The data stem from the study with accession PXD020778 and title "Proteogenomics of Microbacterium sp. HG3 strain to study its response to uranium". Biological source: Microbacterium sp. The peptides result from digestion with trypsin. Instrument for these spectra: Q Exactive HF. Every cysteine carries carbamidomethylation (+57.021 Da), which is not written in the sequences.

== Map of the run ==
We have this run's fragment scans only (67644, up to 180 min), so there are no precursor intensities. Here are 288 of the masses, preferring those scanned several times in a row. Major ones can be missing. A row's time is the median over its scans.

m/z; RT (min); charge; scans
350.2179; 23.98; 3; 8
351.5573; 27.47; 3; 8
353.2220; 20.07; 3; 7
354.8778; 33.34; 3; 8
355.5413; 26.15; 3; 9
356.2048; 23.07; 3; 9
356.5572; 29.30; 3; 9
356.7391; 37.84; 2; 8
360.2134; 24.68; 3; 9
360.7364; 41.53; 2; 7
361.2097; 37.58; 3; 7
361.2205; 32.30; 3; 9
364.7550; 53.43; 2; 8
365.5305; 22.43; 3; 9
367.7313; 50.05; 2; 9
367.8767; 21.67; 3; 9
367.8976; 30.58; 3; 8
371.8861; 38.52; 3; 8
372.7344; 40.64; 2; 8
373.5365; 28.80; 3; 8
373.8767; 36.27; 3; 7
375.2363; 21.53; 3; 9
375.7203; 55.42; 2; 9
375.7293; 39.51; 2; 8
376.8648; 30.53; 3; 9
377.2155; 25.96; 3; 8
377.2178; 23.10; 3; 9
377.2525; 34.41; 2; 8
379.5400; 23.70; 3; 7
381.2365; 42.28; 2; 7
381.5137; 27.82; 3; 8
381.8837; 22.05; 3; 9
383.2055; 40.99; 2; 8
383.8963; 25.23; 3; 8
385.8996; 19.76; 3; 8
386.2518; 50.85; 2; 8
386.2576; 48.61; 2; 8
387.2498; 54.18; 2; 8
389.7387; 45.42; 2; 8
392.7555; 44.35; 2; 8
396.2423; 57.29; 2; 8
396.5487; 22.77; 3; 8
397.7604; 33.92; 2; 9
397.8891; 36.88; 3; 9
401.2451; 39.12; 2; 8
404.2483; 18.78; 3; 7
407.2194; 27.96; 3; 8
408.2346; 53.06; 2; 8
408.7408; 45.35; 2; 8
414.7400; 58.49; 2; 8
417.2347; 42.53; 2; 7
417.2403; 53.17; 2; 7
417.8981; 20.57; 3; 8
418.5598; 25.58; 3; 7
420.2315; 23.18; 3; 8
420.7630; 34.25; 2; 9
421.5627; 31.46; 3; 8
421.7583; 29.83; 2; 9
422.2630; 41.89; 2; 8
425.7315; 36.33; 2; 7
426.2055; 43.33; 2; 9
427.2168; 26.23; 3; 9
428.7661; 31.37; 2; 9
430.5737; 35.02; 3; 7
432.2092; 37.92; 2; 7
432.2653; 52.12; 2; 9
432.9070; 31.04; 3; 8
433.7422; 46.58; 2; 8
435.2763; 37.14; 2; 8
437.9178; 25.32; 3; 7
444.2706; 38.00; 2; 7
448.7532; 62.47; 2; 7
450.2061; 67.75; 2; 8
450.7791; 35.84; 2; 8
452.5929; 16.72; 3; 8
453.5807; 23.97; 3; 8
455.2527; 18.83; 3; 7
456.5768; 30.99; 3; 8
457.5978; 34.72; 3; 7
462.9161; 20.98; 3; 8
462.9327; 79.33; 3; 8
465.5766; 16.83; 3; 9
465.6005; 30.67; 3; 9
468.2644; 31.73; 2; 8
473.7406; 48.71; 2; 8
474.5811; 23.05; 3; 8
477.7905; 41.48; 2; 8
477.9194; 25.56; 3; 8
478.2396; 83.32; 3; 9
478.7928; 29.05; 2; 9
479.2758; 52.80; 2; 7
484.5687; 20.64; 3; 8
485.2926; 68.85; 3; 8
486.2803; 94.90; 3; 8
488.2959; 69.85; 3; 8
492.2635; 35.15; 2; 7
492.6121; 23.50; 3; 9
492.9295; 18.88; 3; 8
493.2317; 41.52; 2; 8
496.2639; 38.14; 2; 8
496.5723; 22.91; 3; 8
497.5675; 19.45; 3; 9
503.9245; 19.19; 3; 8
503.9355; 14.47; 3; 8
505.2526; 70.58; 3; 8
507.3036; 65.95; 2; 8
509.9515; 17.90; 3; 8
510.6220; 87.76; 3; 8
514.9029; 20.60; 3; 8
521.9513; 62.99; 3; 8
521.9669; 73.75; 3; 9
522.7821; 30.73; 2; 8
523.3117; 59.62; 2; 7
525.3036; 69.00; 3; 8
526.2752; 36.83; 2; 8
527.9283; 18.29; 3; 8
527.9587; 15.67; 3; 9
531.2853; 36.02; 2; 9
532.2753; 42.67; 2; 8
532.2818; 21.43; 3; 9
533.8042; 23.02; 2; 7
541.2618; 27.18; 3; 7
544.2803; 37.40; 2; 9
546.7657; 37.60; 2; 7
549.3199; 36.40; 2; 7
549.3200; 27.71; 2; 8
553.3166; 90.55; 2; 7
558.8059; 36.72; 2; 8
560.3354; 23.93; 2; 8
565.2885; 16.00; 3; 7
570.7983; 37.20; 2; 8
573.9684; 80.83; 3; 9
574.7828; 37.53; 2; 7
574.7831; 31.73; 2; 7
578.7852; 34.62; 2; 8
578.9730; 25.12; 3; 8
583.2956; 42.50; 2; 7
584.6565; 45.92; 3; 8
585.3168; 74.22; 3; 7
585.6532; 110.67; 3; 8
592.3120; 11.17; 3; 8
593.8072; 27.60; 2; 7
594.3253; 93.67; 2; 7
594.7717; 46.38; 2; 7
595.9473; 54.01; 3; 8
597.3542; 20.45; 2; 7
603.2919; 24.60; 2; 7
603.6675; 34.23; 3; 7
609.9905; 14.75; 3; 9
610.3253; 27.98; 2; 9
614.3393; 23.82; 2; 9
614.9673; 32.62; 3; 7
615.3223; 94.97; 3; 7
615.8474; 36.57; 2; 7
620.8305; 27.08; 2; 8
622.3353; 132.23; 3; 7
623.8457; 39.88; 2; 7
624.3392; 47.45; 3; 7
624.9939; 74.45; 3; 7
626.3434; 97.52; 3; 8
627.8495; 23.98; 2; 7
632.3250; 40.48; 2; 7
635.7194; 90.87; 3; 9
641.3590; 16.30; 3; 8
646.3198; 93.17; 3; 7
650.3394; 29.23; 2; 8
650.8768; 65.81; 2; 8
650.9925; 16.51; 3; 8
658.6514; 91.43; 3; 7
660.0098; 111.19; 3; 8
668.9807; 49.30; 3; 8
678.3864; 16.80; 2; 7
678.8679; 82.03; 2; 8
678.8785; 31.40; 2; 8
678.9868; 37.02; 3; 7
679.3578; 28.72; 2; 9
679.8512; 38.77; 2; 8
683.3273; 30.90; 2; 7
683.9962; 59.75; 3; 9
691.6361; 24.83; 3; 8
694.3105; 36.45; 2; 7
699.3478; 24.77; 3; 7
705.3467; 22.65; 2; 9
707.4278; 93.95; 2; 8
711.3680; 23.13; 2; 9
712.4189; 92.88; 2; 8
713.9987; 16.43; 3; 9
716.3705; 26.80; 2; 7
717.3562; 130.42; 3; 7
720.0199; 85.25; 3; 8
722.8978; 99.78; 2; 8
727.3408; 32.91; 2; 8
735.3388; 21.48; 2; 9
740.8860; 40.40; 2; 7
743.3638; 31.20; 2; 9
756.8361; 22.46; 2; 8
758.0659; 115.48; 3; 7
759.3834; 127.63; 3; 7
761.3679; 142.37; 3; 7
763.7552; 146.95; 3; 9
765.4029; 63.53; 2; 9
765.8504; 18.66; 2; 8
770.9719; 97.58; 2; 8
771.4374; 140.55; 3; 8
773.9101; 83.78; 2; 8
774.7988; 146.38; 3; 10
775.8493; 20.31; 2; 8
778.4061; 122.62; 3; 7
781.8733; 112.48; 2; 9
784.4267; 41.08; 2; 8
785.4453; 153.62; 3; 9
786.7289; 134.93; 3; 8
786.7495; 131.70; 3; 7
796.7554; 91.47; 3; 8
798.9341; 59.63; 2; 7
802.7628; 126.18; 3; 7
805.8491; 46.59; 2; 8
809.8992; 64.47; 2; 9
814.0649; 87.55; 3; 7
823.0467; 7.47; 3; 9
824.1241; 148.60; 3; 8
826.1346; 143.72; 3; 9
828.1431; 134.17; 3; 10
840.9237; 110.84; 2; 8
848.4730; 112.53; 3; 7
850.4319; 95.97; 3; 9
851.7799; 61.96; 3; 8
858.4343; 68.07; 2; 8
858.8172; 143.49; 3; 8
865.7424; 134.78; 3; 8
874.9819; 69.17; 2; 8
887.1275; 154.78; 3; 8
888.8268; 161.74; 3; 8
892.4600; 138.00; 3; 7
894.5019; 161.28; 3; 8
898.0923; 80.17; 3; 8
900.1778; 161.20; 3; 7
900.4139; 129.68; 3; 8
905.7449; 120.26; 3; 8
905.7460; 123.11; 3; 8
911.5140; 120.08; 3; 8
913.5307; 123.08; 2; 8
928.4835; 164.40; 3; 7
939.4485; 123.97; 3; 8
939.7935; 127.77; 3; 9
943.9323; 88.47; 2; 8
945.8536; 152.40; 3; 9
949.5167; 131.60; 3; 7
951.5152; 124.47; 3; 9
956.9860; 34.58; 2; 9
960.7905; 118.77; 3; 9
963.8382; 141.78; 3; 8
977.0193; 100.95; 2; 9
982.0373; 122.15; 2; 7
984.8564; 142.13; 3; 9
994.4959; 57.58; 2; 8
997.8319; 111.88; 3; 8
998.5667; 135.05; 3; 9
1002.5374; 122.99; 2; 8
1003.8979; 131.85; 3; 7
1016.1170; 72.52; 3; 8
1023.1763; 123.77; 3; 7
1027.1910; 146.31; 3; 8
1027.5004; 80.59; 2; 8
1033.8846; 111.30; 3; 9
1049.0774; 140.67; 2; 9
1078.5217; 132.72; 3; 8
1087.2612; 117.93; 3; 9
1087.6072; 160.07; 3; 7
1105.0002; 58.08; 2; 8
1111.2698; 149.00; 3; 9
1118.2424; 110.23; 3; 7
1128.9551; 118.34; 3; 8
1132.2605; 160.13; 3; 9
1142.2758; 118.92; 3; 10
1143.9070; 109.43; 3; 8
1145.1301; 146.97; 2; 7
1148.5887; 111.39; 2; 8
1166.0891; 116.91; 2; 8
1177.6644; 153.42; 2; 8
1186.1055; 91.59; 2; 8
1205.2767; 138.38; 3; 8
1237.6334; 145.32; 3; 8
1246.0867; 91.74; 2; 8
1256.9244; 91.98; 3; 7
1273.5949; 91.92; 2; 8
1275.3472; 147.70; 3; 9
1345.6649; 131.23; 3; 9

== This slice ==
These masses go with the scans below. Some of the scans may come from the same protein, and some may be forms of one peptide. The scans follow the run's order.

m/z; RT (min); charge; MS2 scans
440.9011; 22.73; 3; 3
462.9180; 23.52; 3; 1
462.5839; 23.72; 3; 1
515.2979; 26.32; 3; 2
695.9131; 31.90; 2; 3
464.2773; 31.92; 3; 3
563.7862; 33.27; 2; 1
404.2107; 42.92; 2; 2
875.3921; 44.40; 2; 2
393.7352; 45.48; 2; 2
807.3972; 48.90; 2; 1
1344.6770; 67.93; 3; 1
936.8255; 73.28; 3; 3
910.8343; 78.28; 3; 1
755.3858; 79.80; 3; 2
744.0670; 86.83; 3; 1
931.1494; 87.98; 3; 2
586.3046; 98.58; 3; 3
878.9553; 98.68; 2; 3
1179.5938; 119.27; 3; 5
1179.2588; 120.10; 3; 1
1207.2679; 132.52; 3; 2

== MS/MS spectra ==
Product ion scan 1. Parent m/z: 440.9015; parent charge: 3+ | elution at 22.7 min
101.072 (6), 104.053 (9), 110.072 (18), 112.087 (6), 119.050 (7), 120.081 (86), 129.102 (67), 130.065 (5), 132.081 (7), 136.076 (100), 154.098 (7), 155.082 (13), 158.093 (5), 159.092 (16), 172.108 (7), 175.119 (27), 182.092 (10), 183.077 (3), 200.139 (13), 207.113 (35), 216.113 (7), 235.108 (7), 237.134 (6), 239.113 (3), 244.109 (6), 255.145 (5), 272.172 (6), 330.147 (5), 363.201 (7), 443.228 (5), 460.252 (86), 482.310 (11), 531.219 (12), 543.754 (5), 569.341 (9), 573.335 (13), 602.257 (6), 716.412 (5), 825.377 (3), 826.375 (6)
Match: QAFSDAKIPSTR
ID confidence: 90%
What each peak is:
101.072 a(1)
112.087 immonium R-NH3
120.081 immonium F
158.093 y(1)-NH3
172.108 a(2)
175.119 y(1)
182.092 b(2)-H2O
183.077 b(2)-NH3
200.139 internal-AK
207.113 internal-FS-CO
235.108 internal-FS
330.147 b(3)-NH3
363.201 y(3)
443.228 y(4)-NH3
460.252 y(4)
531.219 b(5)-H2O
573.335 y(5)
602.257 b(6)-H2O

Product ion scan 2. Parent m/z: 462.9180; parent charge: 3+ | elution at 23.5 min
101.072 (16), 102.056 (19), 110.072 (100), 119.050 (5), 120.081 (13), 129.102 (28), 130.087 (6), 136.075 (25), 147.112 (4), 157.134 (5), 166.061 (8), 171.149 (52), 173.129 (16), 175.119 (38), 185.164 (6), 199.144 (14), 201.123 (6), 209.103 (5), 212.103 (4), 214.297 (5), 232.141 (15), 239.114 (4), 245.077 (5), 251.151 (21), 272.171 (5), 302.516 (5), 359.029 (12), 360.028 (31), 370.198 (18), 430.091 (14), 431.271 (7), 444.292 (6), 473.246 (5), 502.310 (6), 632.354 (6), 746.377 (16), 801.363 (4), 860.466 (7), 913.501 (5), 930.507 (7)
Match: VVQEALDEAAKGR via the M+1 peak
ID confidence: 99%
Protein: Multidrug ABC transporter ATP-binding protein (MLI01_17940, A0A4Y4B7Y7, Microbacterium maritypicum)
What each peak is:
101.072 immonium Q
102.056 immonium E
171.149 a(2)
175.119 y(1)
199.144 b(2)
232.141 y(2)
431.271 y(4)
502.310 y(5)
746.377 y(7)
930.507 y(9)

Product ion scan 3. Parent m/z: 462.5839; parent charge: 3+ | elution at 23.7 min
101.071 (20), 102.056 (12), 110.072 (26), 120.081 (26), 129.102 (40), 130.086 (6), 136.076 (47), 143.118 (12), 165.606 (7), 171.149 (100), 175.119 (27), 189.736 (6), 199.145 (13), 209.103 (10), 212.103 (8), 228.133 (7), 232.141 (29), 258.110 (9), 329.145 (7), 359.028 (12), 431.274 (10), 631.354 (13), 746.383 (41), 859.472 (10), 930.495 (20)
Match: VVQEALDEAAKGR
ID confidence: 99%
Protein: Multidrug ABC transporter ATP-binding protein (MLI01_17940, A0A4Y4B7Y7, Microbacterium maritypicum)
What each peak is:
101.071 immonium Q
102.056 immonium E
171.149 a(2)
175.119 y(1)
199.145 b(2)
228.133 internal-VQ
232.141 y(2)
258.110 internal-QE
329.145 internal-QEA
431.274 y(4)
631.354 y(6)
746.383 y(7)
859.472 y(8)
930.495 y(9)

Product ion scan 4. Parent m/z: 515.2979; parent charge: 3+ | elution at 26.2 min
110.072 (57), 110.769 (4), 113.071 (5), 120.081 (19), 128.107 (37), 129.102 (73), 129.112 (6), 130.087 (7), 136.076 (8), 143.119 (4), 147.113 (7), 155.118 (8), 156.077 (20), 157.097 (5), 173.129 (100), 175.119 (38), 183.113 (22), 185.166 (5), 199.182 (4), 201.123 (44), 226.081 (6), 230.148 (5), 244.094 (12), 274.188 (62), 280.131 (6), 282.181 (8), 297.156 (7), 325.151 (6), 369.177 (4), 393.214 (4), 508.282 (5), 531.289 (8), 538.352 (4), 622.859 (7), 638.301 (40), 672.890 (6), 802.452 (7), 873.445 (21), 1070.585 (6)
Match: VTVTKDELRVEVR
ID confidence: 90%
What each peak is:
129.112 immonium R
173.129 a(2)
175.119 y(1)
183.113 b(2)-H2O
201.123 b(2)
230.148 internal-TK
274.188 y(2)
282.181 b(3)-H2O
508.282 y(8)²⁺
622.859 y(10)²⁺

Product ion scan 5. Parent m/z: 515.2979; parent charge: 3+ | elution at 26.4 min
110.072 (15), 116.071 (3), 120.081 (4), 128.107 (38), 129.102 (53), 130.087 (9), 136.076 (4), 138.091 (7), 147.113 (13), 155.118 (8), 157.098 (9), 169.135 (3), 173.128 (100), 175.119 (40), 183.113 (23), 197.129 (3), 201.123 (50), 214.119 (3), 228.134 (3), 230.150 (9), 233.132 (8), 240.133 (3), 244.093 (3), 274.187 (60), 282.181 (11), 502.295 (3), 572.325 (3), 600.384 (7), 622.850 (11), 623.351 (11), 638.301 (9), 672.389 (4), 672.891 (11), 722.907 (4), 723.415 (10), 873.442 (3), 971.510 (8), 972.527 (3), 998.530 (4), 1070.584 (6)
Same precursor as scan 4 and at about the same time. Shared peaks include that scan's b(2), y(1), y(2) and y(10)²⁺.
Match: VTVTKDELRVEVR
ID confidence: 99%
What each peak is:
173.128 a(2)
175.119 y(1)
183.113 b(2)-H2O
201.123 b(2)
230.150 internal-TK
274.187 y(2)
282.181 b(3)-H2O
502.295 y(4)
572.325 y(9)²⁺
622.850 y(10)²⁺
623.351 y(10)²⁺ isotope
672.389 y(11)²⁺
722.907 y(12)²⁺
998.530 y(8)-NH3

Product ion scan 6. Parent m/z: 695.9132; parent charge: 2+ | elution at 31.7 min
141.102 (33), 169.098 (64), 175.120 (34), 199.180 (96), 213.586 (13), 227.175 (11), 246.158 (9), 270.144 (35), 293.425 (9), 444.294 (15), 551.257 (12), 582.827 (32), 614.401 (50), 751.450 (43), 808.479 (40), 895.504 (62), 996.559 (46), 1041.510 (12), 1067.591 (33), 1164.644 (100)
Match: LLPATSGHGIVVAR
ID confidence: 99%
What each peak is:
141.102 internal-PA-CO
169.098 internal-PA
175.120 y(1)
199.180 a(2)
227.175 b(2)
246.158 y(2)
270.144 internal-PAT
444.294 y(4)
551.257 internal-PATSGH
582.827 y(12)²⁺
614.401 y(6)
751.450 y(7)
808.479 y(8)
895.504 y(9)
996.559 y(10)
1067.591 y(11)
1164.644 y(12)

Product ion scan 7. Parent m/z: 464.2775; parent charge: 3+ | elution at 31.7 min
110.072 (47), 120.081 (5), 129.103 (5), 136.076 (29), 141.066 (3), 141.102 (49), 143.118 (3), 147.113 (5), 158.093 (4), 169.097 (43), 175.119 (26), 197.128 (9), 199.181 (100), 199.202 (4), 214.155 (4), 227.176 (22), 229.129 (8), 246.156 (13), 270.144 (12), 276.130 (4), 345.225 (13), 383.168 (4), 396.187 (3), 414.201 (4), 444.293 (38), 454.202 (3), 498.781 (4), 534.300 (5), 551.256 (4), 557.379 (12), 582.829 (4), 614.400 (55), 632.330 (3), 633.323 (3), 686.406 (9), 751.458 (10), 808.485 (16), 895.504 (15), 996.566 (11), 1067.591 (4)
Same neutral mass as scan 6, in a different charge state and at about the same time. Recurring here: that scan's y(4), y(6), y(7), y(8), y(9), y(10), y(11) and y(12)²⁺.
Match: LLPATSGHGIVVAR
ID confidence: 99%
What each peak is:
110.072 immonium H
141.102 internal-PA-CO
158.093 y(1)-NH3
169.097 internal-PA
175.119 y(1)
199.181 a(2)
227.176 b(2)
229.129 y(2)-NH3
246.156 y(2)
270.144 internal-PAT
345.225 y(3)
383.168 internal-TSGH
414.201 internal-PATSG
444.293 y(4)
498.781 y(10)²⁺
534.300 y(11)²⁺
551.256 internal-PATSGH
557.379 y(5)
582.829 y(12)²⁺
614.400 y(6)
751.458 y(7)
808.485 y(8)
895.504 y(9)
996.566 y(10)
1067.591 y(11)

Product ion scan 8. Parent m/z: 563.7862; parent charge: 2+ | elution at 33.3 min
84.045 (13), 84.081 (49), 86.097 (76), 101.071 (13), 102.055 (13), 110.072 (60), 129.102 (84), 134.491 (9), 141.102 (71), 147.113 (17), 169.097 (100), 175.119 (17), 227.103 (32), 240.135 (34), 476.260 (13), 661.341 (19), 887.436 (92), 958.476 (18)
Match: APAPEANPFGR
ID confidence: 99%
Protein: Uncharacterized protein (NMQ05_03615, A0ACD4B820, Microbacterium maritypicum)
What each peak is:
84.045 immonium E-H2O
102.055 immonium E
141.102 a(2)
169.097 b(2)
175.119 y(1)
227.103 internal-PE
240.135 b(3)
476.260 y(4)
661.341 y(6)
887.436 y(8)
958.476 y(9)

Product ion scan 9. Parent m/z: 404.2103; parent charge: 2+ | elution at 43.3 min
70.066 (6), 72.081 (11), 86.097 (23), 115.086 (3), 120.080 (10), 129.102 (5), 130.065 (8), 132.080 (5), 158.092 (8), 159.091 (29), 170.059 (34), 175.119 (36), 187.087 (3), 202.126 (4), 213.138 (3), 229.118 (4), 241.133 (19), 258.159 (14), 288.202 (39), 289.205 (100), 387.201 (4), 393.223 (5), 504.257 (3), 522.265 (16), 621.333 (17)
Match: unidentified

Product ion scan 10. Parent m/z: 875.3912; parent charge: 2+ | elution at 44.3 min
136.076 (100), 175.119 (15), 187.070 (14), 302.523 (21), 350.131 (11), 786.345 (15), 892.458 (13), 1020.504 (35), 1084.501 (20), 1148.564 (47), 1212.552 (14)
Match: GEYSTGAGAGIDVYSM(ox)R
ID confidence: 90%
What each peak is:
136.076 immonium Y
175.119 y(1)
187.070 b(2)
350.131 b(3)
786.345 y(6)
1020.504 y(10)-CH4SO
1084.501 y(10)
1148.564 y(12)-CH4SO
1212.552 y(12)

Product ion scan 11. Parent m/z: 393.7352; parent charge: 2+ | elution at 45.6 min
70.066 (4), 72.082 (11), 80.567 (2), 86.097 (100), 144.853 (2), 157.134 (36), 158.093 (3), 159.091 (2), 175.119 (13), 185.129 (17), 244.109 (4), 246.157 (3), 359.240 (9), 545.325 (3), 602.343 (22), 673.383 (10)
Match: LAGWLAR
ID confidence: 99%
Protein: Uncharacterized protein (NMQ05_03615, A0ACD4B820, Microbacterium maritypicum)
What each peak is:
86.097 immonium L/I
157.134 a(2)
158.093 y(1)-NH3
159.091 immonium W
175.119 y(1)
185.129 b(2)
244.109 internal-GW
246.157 y(2)
359.240 y(3)
545.325 y(4)
602.343 y(5)
673.383 y(6)

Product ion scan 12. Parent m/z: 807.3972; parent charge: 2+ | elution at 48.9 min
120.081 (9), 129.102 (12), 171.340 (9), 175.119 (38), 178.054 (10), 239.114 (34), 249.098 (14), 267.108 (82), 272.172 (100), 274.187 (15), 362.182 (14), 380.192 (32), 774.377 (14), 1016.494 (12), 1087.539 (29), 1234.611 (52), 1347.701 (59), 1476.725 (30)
Match: HEIFAELQQDEVR
ID confidence: 99%
What each peak is:
120.081 immonium F
175.119 y(1)
239.114 a(2)
249.098 b(2)-H2O
267.108 b(2)
274.187 y(2)
362.182 b(3)-H2O
380.192 b(3)
774.377 y(6)
1016.494 y(8)
1087.539 y(9)
1234.611 y(10)
1347.701 y(11)
1476.725 y(12)

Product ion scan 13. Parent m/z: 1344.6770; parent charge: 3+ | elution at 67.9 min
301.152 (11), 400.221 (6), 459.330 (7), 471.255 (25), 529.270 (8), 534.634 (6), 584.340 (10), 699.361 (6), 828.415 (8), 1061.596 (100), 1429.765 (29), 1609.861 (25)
Match: AVTQALDEAGVTADQVTHINAHATSTPVGDPNEYVALKK
ID confidence: 50%
Could also be: AVTQALEEAGVSADQVTHINAHATSTPVGDPNEYVALKK, 10%
What each peak is (first sequence):
301.152 internal-TQA
400.221 b(4)
459.330 y(4)
471.255 b(5)
584.340 b(6)
699.361 b(7)
828.415 b(8)
1061.596 y(9)
1429.765 y(13)

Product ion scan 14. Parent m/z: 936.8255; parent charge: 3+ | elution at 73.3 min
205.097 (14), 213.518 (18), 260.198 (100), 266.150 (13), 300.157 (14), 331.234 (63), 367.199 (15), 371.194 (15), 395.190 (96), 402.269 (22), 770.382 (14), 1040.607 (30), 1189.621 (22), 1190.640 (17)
Match: QQEIRDEEASRAEIIPPAEMLAAIK
ID confidence: 60%
What each peak is:
260.198 y(2)
266.150 internal-PPA
331.234 y(3)
371.194 internal-QEI
395.190 internal-PPAE
402.269 y(4)
770.382 b(6)

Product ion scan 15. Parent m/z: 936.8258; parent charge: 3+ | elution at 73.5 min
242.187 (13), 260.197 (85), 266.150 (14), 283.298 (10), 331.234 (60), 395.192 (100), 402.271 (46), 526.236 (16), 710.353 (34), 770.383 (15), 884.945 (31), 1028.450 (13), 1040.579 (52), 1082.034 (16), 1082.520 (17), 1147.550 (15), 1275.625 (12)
Match: QQEIRDEEASRAEIIPPAEMLAAIK
ID confidence: 90%
What each peak is:
242.187 y(2)-H2O
260.197 y(2)
266.150 internal-PPA
331.234 y(3)
395.192 internal-PPAE
402.271 y(4)
526.236 internal-PPAEM
770.383 b(6)
884.945 b(15)²⁺
1040.579 y(10)
1082.034 b(19)²⁺
1147.550 b(20)²⁺

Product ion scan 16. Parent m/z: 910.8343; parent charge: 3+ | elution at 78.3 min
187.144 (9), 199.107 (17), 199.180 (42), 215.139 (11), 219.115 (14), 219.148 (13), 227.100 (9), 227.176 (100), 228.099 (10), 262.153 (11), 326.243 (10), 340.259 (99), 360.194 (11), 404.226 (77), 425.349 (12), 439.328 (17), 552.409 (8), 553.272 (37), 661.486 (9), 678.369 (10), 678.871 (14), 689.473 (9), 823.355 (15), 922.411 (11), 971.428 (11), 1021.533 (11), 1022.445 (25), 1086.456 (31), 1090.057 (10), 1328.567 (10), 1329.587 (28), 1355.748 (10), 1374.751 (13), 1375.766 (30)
Match: ILLIVHGTESPVDVRLPEEIDGATR via the M+1 peak
ID confidence: 90%
What each peak is:
199.180 a(2)
227.176 b(2)
326.243 internal-LIV
340.259 b(3)
404.226 y(4)
439.328 internal-LLIV
552.409 b(5)
678.369 y(12)²⁺
678.871 y(12)²⁺ isotope
689.473 b(6)
1374.751 b(13)
1375.766 b(13) isotope

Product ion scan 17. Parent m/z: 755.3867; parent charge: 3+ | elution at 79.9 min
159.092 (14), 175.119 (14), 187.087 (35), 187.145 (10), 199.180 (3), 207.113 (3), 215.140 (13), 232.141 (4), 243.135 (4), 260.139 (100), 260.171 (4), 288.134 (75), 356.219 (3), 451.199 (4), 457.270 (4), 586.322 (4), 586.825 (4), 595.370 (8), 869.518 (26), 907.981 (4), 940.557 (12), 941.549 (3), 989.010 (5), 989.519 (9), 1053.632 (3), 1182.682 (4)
Match: TWYATEILDQRYEHILGR
ID confidence: 90%
What each peak is:
159.092 immonium W
175.119 y(1)
215.140 internal-EI-CO
232.141 y(2)
243.135 internal-EI
260.139 a(2)
288.134 b(2)
356.219 internal-EIL
451.199 b(3)
457.270 internal-TEIL
586.322 y(9)²⁺
586.825 y(9)²⁺ isotope
595.370 y(5)
989.010 y(16)²⁺
989.519 y(16)²⁺ isotope

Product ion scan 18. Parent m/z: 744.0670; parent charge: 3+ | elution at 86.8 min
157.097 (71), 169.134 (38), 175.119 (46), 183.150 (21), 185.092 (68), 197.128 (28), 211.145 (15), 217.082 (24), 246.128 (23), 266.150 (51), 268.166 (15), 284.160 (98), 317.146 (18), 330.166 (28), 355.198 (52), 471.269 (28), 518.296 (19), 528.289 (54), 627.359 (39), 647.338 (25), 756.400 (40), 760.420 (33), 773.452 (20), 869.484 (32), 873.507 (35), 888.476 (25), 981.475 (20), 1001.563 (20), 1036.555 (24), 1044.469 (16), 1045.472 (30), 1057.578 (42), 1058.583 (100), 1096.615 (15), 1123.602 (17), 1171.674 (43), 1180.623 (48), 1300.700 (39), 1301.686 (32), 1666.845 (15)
Match: SPVAPLPMHGFNLLEVGPAGAR
ID confidence: 99%
What each peak is:
157.097 a(2)
169.134 internal-PV-CO
175.119 y(1)
183.150 internal-PL-CO
185.092 b(2)
197.128 internal-PV
211.145 internal-PL
266.150 b(3)-H2O
268.166 internal-PVA
284.160 b(3)
355.198 b(4)
471.269 y(5)
528.289 y(6)
627.359 y(7)
756.400 y(8)
869.484 y(9)
1096.615 y(11)
1300.700 y(13)
Likely also present: SGYGSYLLETLER/2 at m/z 744.37, with y(4) 518.296, y(5) 647.338, y(6) 760.420, y(7) 873.507, y(9) 1123.602, y(10) 1180.623

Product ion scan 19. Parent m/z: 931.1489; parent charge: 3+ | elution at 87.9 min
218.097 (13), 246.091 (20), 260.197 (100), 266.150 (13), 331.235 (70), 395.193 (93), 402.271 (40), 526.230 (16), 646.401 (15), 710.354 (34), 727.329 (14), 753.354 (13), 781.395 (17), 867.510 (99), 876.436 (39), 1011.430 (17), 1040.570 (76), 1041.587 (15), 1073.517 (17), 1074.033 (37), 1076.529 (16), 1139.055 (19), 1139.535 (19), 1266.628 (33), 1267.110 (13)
Relative to scan 15, the neutral mass is about 17.03 Da lighter. Recurring here: scan 15's y(2), y(3), y(4) and y(10). Shifted by that mass, divided by the ion's charge: scan 15's b(6) to 753.354, b(15)²⁺ to 876.436, b(19)²⁺ to 1073.517, b(20)²⁺ to 1139.055.
Match: (pyro)-QQEIRDEEASRAEIIPPAEMLAAIK
ID confidence: 90%
What each peak is:
260.197 y(2)
266.150 internal-PPA
331.235 y(3)
395.193 internal-PPAE
402.271 y(4)
646.401 y(6)
753.354 b(6)
876.436 b(15)²⁺
1011.430 b(8)
1040.570 y(10)
1073.517 b(19)²⁺
1139.055 b(20)²⁺
1266.628 b(23)²⁺

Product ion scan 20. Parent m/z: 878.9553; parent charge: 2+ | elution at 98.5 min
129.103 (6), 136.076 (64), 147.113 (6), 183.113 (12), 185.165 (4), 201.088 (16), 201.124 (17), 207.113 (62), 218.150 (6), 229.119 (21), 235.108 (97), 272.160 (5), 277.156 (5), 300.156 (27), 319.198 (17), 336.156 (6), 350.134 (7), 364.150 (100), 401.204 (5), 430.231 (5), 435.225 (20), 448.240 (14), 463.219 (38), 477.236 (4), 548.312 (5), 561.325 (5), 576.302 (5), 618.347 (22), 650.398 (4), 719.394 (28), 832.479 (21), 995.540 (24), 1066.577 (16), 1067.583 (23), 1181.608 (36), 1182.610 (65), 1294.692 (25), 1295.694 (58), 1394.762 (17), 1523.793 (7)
Match: YAEVIDAYLTGLETAK
ID confidence: 99%
What each peak is:
129.103 y(1)-H2O
136.076 immonium Y
147.113 y(1)
201.088 internal-AE
201.124 y(2)-NH3
207.113 a(2)
218.150 y(2)
229.119 internal-EV
235.108 b(2)
272.160 internal-LTG
277.156 internal-YL
300.156 internal-AEV
319.198 y(3)
336.156 a(3)
350.134 internal-DAY
364.150 b(3)
401.204 internal-TGLE
430.231 y(4)-H2O
435.225 a(4)
448.240 y(4)
463.219 b(4)
548.312 a(5)
561.325 y(5)
576.302 b(5)
618.347 y(6)
719.394 y(7)
832.479 y(8)
995.540 y(9)
1066.577 y(10)
1181.608 y(11)
1294.692 y(12)

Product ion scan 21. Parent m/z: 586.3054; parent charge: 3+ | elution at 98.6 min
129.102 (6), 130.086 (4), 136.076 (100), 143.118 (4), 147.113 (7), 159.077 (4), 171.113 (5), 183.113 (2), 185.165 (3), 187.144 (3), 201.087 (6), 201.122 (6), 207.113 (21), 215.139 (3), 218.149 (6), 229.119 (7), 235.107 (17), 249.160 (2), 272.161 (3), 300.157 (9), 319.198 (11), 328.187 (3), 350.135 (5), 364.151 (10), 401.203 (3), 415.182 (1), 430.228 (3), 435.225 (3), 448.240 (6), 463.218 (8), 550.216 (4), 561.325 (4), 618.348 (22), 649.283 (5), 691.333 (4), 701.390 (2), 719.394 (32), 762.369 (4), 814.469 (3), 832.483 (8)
The same neutral mass as scan 20, at another charge and at about the same time. Shared peaks include scan 20's y(1), y(2), y(3), y(4), y(5), y(6), y(7) and y(8).
Match: YAEVIDAYLTGLETAK
ID confidence: 99%
What each peak is:
129.102 y(1)-H2O
130.086 y(1)-NH3
136.076 immonium Y
143.118 internal-GL-CO
147.113 y(1)
159.077 internal-TG
171.113 internal-GL
187.144 internal-LT-CO
201.087 internal-AE
201.122 y(2)-NH3
207.113 a(2)
215.139 internal-LT
218.149 y(2)
229.119 internal-EV
235.107 b(2)
272.161 y(5)-H2O²⁺
300.157 internal-AEV
319.198 y(3)
328.187 internal-VID
350.135 internal-DAY
364.151 b(3)
401.203 internal-TGLE
430.228 y(4)-H2O
435.225 a(4)
448.240 y(4)
463.218 b(4)
561.325 y(5)
618.348 y(6)
691.333 b(6)
701.390 y(7)-H2O
719.394 y(7)
762.369 b(7)
814.469 y(8)-H2O
832.483 y(8)

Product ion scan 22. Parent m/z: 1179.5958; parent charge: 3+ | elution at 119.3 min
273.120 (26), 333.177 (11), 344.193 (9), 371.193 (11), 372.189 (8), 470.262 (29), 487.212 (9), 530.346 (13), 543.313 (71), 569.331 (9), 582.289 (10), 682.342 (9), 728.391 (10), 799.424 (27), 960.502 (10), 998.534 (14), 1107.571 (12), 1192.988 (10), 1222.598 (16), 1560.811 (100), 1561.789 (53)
Match: TGNVDLVALGINM(ox)FTQGIDPQIDFSDIDQVKR via the M+1 peak
ID confidence: 60%
Could also be: TGNVDLVALGIN(deam)M(ox)FTQGIDPQIDFSDIDQVKR, 15%; TGNVDLVALGINM(ox)FTQGIDPQ(deam)IDFSDIDQVKR, 5%
What each peak is (first sequence):
273.120 b(3)
344.193 a(4)
372.189 b(4)
487.212 b(5)
530.346 y(4)
582.289 b(6)-H2O
682.342 b(7)-NH3
960.502 y(8)
1107.571 y(9)
1222.598 y(10)
1560.811 y(13)

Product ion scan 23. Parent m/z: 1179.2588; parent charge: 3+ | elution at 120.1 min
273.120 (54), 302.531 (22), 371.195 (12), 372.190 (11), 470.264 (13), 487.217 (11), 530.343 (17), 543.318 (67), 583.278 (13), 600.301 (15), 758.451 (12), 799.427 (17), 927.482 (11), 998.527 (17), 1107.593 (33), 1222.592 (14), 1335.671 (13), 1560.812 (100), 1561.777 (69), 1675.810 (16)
Match: TGNVDLVALGINM(ox)FTQGIDPQIDFSDIDQVKR
ID confidence: 90%
What each peak is:
273.120 b(3)
372.190 b(4)
487.217 b(5)
530.343 y(4)
583.278 b(6)-NH3
600.301 b(6)
758.451 y(6)
1107.593 y(9)
1222.592 y(10)
1335.671 y(11)
1560.812 y(13)
1675.810 y(14)

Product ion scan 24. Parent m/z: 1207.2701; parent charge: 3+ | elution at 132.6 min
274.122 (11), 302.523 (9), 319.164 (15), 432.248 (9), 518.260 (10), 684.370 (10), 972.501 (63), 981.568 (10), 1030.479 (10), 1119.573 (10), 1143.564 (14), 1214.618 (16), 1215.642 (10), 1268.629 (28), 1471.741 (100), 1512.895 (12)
Match: APQFTEDQILAMAAFVQSEAPGPTFPSDQILDGK
ID confidence: 60%
What each peak is:
274.122 internal-AMA
319.164 y(3)
432.248 y(4)
972.501 y(9)
1030.479 b(9)
1119.573 y(10)
1143.564 b(10)
1214.618 b(11)
1471.741 y(14)

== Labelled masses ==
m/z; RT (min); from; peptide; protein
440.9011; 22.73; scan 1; QAFSDAKIPSTR; -
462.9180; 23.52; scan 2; VVQEALDEAAKGR via the M+1 peak; Multidrug ABC transporter ATP-binding protein (A0A4Y4B7Y7)
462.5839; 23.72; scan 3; VVQEALDEAAKGR; Multidrug ABC transporter ATP-binding protein (A0A4Y4B7Y7)
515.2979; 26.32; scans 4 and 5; VTVTKDELRVEVR; -
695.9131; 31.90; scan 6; LLPATSGHGIVVAR; -
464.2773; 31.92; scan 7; LLPATSGHGIVVAR; -
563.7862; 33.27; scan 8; APAPEANPFGR; Uncharacterized protein (A0ACD4B820)
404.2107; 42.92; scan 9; unknown; -
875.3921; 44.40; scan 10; GEYSTGAGAGIDVYSM(ox)R; -
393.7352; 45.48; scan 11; LAGWLAR; Uncharacterized protein (A0ACD4B820)
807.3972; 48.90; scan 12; HEIFAELQQDEVR; -
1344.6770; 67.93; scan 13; AVTQALDEAGVTADQVTHINAHATSTPVGDPNEYVALKK (uncertain); -
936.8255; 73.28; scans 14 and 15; QQEIRDEEASRAEIIPPAEMLAAIK; -
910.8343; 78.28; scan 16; ILLIVHGTESPVDVRLPEEIDGATR via the M+1 peak; -
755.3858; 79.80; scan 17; TWYATEILDQRYEHILGR; -
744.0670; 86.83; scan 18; SPVAPLPMHGFNLLEVGPAGAR; -
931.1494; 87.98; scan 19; (pyro)-QQEIRDEEASRAEIIPPAEMLAAIK; -
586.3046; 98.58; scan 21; YAEVIDAYLTGLETAK; -
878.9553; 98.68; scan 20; YAEVIDAYLTGLETAK; -
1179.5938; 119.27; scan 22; TGNVDLVALGINM(ox)FTQGIDPQIDFSDIDQVKR via the M+1 peak (uncertain); -
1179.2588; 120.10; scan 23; TGNVDLVALGINM(ox)FTQGIDPQIDFSDIDQVKR; -
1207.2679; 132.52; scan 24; APQFTEDQILAMAAFVQSEAPGPTFPSDQILDGK (uncertain); -

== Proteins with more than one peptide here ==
- Scans 8 and 11: 2 peptides of Uncharacterized protein (NMQ05_03615, A0ACD4B820, Microbacterium maritypicum). These scans cover residues 159-165 and 439-449 of its 530 residues.